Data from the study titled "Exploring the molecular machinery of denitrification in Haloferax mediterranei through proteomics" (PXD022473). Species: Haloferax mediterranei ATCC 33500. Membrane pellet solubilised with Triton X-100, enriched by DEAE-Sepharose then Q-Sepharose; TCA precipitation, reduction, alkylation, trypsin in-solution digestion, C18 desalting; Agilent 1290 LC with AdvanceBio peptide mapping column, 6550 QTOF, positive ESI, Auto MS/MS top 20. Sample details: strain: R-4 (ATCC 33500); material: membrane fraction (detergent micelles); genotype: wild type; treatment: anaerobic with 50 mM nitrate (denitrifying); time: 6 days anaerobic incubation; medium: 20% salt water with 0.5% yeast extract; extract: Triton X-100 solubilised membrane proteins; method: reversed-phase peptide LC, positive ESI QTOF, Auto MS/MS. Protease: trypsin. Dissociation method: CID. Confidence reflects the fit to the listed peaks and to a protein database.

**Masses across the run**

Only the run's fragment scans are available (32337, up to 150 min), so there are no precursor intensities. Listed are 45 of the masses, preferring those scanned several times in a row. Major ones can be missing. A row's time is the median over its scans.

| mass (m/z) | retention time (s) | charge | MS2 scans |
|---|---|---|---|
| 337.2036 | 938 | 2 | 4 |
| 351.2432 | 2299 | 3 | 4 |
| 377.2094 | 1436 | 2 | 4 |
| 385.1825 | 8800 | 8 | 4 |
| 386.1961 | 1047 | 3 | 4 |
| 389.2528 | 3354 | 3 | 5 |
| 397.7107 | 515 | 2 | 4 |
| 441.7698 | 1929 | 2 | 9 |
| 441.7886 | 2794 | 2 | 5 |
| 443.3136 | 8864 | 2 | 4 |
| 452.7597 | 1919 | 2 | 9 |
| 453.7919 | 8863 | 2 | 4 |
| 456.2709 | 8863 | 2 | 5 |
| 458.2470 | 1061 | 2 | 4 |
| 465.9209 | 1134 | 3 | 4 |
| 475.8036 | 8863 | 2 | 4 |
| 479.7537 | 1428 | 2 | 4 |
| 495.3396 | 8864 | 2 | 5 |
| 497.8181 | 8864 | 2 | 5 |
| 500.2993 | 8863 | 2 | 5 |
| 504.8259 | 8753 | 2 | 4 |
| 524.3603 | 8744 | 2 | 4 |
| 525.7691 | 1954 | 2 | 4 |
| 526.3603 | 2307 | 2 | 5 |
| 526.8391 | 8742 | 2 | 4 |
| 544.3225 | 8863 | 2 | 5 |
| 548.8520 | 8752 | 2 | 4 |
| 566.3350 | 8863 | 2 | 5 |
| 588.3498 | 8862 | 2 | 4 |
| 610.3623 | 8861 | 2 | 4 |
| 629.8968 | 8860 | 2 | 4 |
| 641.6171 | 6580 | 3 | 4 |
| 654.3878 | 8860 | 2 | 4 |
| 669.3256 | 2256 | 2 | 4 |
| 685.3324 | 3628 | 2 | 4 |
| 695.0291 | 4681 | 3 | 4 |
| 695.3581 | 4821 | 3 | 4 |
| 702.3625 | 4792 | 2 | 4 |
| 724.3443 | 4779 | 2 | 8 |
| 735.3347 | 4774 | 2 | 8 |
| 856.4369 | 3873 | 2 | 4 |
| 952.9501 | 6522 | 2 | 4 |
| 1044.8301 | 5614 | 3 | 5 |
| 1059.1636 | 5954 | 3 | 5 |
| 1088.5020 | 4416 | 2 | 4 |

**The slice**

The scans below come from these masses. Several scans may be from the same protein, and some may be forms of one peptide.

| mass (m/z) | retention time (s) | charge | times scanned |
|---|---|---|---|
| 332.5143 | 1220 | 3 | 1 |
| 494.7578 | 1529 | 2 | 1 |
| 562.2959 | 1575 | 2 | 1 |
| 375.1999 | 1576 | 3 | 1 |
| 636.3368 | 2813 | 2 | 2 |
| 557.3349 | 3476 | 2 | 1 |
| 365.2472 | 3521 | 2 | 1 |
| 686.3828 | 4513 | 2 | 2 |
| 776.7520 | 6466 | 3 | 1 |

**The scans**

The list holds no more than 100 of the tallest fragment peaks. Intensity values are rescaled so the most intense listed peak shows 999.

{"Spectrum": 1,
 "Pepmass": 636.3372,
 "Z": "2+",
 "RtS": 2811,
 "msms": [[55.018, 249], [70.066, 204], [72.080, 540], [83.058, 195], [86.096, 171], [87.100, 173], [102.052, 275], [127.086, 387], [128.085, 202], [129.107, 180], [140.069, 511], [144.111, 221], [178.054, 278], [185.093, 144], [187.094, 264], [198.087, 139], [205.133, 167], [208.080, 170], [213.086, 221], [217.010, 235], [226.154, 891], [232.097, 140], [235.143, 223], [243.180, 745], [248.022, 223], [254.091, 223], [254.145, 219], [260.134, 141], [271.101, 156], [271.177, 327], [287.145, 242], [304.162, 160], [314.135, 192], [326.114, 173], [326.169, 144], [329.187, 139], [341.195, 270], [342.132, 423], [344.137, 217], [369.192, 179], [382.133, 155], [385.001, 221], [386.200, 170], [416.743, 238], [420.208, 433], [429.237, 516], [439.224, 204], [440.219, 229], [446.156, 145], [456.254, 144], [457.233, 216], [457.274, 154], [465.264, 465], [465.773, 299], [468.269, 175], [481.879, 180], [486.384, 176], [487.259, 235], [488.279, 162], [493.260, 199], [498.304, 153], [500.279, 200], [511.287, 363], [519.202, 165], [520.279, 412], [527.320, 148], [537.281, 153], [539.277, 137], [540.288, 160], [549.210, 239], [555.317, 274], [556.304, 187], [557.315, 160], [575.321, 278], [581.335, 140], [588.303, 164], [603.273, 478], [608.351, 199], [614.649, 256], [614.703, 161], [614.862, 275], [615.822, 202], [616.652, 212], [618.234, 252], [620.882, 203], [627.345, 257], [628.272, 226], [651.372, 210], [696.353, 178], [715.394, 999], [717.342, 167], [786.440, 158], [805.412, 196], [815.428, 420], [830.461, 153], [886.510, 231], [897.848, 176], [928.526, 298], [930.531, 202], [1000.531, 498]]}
Peptide candidates: {"ASGAGIVLPEDSR": "good, 90%"}
Protein: Sulfatase (aslA, I3R0R0)
Fragment ions: 603.273: y5 | 815.428: y7 | 928.526: y8 | 493.260: y9(2+) | 457.233: b6 | 556.304: b7 | 456.254: y8-NH3(2+) | 520.279: y10-NH3(2+) | 198.087: b3-H2O | 439.224: b6-H2O | 651.372: b8-H2O | 70.066: imm. P | 72.080: imm. V | 86.096: imm. L/I

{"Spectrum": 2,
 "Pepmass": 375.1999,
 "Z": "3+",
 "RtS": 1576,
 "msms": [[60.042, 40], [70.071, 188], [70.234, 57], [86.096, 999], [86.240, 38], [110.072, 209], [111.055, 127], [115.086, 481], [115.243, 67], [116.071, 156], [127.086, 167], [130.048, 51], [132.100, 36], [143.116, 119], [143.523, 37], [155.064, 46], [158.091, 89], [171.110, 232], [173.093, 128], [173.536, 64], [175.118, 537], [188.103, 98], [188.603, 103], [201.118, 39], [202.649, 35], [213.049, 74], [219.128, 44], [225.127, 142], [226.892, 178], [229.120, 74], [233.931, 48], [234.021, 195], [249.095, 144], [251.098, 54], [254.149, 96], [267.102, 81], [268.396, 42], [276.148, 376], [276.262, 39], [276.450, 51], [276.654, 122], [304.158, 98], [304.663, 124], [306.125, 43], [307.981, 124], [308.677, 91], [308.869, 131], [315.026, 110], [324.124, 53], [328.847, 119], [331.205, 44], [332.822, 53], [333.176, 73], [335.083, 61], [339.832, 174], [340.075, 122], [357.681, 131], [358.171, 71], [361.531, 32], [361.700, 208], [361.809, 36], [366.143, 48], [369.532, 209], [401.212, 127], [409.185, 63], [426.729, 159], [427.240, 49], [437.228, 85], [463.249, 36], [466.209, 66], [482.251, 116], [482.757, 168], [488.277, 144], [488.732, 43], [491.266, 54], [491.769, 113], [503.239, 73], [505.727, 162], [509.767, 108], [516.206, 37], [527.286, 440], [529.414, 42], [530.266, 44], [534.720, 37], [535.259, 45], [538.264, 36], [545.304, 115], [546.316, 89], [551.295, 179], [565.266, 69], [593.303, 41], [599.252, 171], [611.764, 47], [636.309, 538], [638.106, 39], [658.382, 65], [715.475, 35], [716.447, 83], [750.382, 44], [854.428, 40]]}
Peptide candidates: {"AAEHGLGIAER": "firm, 99%"}
Protein: Universal stress protein (uspA, I3RA02)
Fragment ions: 175.118: y1 | 304.158: y2 | 188.103: y3(2+) | 488.277: y4 | 545.304: y5 | 658.382: y6 | 491.266: y9(2+) | 409.185: b4 | 466.209: b5 | 636.309: b7 | 158.091: y1-NH3 | 358.171: y3-NH3 | 527.286: y5-H2O | 482.251: y9-H2O(2+) | 115.086: a2 | 86.096: imm. L/I | 110.072: imm. H

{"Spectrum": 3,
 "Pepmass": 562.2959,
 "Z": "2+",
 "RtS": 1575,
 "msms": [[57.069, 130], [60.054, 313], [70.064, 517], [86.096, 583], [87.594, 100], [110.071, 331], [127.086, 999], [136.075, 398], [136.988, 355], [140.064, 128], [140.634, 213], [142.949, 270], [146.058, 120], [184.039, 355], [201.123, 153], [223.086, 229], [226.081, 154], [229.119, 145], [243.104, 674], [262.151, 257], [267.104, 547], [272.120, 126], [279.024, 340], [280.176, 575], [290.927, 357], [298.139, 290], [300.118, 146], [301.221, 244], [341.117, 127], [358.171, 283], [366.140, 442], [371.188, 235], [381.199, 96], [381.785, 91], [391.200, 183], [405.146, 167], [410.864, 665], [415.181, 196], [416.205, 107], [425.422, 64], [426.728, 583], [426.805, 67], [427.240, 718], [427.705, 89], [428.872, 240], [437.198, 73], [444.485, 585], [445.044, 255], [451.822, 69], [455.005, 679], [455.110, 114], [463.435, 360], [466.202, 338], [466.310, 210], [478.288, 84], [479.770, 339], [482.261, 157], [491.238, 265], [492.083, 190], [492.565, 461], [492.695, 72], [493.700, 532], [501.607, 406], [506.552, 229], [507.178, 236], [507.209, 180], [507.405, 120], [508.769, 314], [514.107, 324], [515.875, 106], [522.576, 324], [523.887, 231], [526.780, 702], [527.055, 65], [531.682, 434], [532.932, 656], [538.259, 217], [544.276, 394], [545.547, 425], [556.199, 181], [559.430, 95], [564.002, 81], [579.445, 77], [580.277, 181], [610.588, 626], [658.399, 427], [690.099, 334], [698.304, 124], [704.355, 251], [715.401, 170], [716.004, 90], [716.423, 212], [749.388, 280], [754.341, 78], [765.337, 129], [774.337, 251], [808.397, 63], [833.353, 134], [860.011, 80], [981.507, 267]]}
Peptide candidates: {"AAEHGLGIAER": "good, 90%"}
Protein: Universal stress protein (uspA, I3RA02)
Fragment ions: 658.399: y6 | 715.401: y7 | 426.728: y8(2+) | 981.507: y9 | 526.780: y10(2+) | 272.120: b3 | 466.202: b5 | 749.388: b8 | 358.171: y3-NH3 | 482.261: y9-H2O(2+) | 86.096: imm. L/I | 110.071: imm. H

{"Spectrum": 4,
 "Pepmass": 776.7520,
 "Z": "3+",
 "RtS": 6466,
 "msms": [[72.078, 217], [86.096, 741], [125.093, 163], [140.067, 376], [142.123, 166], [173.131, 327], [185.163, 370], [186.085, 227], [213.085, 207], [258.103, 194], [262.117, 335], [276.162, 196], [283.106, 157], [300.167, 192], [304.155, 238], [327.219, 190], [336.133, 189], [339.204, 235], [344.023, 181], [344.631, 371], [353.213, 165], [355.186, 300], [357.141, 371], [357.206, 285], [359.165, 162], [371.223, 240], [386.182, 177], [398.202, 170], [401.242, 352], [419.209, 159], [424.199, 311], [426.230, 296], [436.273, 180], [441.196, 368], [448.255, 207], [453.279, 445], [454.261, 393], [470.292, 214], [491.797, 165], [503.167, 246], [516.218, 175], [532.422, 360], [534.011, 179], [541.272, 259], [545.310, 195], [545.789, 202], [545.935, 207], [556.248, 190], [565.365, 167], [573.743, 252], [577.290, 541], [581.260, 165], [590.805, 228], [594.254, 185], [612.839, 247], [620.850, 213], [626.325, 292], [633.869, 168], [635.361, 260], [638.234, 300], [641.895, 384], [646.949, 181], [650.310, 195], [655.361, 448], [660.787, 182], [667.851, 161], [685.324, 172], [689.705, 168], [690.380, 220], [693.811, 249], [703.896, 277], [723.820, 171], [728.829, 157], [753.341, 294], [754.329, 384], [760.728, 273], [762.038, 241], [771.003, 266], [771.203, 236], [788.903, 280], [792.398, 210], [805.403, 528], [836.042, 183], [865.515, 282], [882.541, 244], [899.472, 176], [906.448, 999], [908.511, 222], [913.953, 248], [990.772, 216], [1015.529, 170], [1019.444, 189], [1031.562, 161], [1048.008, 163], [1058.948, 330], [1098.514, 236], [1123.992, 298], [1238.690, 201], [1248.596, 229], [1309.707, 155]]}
Peptide candidates: unknown

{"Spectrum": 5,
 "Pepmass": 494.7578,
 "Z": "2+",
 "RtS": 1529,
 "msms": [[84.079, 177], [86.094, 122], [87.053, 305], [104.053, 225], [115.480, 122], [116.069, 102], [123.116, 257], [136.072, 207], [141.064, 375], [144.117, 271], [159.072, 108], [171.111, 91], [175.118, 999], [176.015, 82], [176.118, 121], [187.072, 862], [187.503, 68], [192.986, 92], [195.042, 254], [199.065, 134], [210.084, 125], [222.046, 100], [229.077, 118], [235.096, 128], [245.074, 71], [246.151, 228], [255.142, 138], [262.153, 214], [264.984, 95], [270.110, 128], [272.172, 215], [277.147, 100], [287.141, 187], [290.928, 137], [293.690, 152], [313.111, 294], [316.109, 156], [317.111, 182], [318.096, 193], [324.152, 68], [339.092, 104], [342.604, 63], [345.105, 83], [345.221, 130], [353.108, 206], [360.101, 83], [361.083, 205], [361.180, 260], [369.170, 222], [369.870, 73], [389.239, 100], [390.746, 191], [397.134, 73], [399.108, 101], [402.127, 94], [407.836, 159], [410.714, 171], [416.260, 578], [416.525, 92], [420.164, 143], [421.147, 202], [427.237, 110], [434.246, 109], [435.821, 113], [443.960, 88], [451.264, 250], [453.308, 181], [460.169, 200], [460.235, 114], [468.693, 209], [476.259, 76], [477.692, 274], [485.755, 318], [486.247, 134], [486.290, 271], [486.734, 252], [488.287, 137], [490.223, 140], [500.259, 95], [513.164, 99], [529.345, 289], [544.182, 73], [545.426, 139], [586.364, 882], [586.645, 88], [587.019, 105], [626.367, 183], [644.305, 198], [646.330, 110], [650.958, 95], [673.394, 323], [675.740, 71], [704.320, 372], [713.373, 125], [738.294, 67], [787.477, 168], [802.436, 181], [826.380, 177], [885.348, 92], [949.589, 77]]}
Peptide candidates: {"ADESGIAAVR": "firm, 99%"}
Protein: Universal stress protein (uspA, I3RA02)
Fragment ions: 175.118: y1 | 345.221: y3 | 416.260: y4 | 529.345: y5 | 586.364: y6 | 293.690: y6(2+) | 673.394: y7 | 802.436: y8 | 187.072: b2 | 316.109: b3 | 460.169: b5 | 485.755: parent-H2O(2+) | 486.247: parent-NH3(2+) | 86.094: imm. L/I

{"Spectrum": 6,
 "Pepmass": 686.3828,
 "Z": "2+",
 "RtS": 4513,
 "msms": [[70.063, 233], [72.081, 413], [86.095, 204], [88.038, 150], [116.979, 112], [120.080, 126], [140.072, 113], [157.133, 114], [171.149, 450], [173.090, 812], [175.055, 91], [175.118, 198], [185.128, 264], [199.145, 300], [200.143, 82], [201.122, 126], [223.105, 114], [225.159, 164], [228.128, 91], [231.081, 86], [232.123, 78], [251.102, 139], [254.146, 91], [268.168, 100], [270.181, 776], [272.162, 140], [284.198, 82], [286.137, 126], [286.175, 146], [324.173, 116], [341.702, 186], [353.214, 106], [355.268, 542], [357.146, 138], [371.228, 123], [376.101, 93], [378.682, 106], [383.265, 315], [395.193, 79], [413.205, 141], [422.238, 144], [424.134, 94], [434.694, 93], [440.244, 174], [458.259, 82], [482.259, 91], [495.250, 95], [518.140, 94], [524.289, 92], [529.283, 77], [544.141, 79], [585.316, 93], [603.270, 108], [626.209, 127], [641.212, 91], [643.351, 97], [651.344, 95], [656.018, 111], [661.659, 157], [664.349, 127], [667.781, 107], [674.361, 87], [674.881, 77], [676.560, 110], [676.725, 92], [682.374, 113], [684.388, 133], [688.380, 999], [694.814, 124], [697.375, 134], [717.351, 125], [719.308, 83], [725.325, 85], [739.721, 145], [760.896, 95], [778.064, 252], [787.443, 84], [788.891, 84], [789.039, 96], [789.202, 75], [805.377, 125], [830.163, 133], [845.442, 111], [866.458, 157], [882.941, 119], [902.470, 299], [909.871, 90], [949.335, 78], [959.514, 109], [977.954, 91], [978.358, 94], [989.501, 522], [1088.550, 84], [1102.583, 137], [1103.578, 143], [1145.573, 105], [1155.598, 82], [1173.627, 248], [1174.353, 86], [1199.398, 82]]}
Peptide candidates: {"VVALSDVPVMSVR": "good, 90%"}
Protein: Universal stress protein (uspA, I3RA02)
Fragment ions: 175.118: y1 | 688.380: y6 | 787.443: y7 | 902.470: y8 | 989.501: y9 | 495.250: y9(2+) | 1102.583: y10 | 1173.627: y11 | 199.145: b2 | 270.181: b3 | 383.265: b4 | 585.316: b6 | 684.388: b7 | 1155.598: y11-H2O | 171.149: a2 | 355.268: a4 | 371.228: int VALS | 70.063: imm. P | 72.081: imm. V | 86.095: imm. L/I | 88.038: imm. D | 1103.578: y10 13C

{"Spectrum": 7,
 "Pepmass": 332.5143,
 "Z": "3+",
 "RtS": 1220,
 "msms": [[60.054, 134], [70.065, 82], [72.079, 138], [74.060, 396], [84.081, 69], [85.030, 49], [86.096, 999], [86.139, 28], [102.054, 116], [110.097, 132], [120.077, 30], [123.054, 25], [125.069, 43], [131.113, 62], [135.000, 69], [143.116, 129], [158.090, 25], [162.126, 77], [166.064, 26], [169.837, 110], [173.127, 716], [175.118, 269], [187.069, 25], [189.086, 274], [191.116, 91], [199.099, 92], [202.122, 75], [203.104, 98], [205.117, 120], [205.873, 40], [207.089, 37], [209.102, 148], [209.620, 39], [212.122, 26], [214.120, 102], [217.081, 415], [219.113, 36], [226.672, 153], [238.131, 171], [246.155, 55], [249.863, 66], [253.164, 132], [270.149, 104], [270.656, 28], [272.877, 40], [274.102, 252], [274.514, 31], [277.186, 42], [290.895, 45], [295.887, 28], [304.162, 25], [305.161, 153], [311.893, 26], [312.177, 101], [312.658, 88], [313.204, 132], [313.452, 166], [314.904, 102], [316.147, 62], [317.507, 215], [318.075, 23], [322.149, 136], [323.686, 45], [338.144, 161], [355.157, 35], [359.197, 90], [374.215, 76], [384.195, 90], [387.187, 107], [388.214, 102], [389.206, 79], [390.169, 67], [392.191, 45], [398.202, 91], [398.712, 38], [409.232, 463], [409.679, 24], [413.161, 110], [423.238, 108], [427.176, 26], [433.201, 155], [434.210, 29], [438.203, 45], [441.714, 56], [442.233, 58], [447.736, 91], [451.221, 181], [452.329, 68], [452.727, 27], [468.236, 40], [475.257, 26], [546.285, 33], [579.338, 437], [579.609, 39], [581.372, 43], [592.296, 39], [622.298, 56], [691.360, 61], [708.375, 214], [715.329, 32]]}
Peptide candidates: {"TVSEGIPHR": "firm, 99%"}
Protein: Universal stress protein (uspA, I3RA02)
Fragment ions: 175.118: y1 | 312.177: y2 | 409.232: y3 | 205.117: y3(2+) | 579.338: y5 | 708.375: y6 | 398.202: y7(2+) | 447.736: y8(2+) | 158.090: y1-NH3 | 691.360: y6-NH3 | 389.206: y7-H2O(2+) | 270.149: b3-H2O | 74.060: a1 | 173.127: a2 | 274.102: int SEG | 316.147: int VSE | 387.187: int SEGI | 70.065: imm. P | 72.079: imm. V | 86.096: imm. L/I | 102.054: imm. E

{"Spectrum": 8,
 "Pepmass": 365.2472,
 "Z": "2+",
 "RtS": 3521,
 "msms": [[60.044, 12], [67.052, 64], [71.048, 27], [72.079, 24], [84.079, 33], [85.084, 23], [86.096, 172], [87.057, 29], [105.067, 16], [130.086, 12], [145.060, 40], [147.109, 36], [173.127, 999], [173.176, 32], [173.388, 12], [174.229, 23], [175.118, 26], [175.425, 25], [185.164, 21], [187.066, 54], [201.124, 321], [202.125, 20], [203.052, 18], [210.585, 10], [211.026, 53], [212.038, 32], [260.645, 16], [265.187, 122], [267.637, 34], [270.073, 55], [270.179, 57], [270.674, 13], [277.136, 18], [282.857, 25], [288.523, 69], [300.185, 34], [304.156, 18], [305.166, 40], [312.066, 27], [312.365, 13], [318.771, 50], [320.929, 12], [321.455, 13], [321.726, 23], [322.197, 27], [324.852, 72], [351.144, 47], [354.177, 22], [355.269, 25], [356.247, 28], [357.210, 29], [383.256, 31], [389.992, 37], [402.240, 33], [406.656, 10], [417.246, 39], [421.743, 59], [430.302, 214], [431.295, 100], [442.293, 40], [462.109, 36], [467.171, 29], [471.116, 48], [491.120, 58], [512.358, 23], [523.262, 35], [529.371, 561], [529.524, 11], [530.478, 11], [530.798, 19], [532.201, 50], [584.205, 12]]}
Peptide candidates: {"SIVGLLK": "fair, 75%"}
Protein: Universal stress protein (uspA, I3RA02), if the peptide is right
Fragment ions: 430.302: y4 | 529.371: y5 | 265.187: y5(2+) | 321.726: y6(2+) | 201.124: b2 | 357.210: b4 | 130.086: y1-NH3 | 355.269: y3-H2O | 60.044: a1 | 173.127: a2 | 356.247: parent-H2O(2+) | 270.179: int IVG | 72.079: imm. V | 86.096: imm. L/I

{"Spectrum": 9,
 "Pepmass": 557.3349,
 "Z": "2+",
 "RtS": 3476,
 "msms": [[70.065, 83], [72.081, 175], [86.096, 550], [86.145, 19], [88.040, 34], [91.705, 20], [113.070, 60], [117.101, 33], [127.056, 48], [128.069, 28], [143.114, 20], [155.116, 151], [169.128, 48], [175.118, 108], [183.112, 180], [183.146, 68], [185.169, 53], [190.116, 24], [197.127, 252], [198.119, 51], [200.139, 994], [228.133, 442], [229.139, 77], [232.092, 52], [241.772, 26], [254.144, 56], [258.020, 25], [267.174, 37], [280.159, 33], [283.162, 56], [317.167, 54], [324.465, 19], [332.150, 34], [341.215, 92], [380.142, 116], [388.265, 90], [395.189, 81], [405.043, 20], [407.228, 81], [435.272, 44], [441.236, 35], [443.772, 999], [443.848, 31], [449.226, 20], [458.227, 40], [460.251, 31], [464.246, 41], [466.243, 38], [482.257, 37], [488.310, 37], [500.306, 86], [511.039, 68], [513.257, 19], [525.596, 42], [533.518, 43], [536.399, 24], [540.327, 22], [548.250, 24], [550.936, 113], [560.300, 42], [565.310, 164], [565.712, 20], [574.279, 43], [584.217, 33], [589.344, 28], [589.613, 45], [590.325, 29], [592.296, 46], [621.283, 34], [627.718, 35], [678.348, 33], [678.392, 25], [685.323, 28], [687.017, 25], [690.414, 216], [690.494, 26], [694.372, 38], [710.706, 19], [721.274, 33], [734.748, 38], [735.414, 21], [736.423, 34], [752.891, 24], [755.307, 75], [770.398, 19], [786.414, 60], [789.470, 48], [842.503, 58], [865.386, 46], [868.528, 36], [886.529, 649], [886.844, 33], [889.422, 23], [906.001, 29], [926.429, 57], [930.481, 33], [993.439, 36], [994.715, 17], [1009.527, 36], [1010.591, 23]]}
Peptide candidates: {"NLPVTTTVLR": "firm, 98%"}
Protein: Universal stress protein (uspA, I3RA02)
Fragment ions: 175.118: y1 | 488.310: y4 | 690.414: y6 | 789.470: y7 | 886.529: y8 | 443.772: y8(2+) | 500.306: y9(2+) | 228.133: b2 | 868.528: y8-H2O | 407.228: b4-NH3 | 200.139: a2 | 197.127: int PV | 70.065: imm. P | 72.081: imm. V | 86.096: imm. L/I
Probable co-eluting peptide: LQSEYVSEGIVQYR [z=3] - 565.310: y4 | 621.283: b5 | 678.392: y5 | 735.414: y6 | 993.439: b9

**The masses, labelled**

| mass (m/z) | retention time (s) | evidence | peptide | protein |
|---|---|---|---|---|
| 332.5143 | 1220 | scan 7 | TVSEGIPHR | uspA |
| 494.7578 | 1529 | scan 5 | ADESGIAAVR | uspA |
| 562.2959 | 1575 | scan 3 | AAEHGLGIAER | uspA |
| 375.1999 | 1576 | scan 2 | AAEHGLGIAER | uspA |
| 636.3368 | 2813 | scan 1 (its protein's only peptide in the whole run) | ASGAGIVLPEDSR | aslA (rests on one peptide) |
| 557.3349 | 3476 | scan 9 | NLPVTTTVLR | uspA |
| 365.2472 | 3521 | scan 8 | SIVGLLK (uncertain) | uspA, if the peptide is right |
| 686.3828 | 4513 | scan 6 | VVALSDVPVMSVR | uspA |
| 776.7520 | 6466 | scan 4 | no label | - |

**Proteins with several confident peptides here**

- Scans 2, 3, 5, 6, 7 and 9: 5 peptides of Universal stress protein (uspA, I3RA02). These scans cover residues 75-93, 129-141, 172-182 and 230-239 of its 292 residues. Scan 8 may belong here too.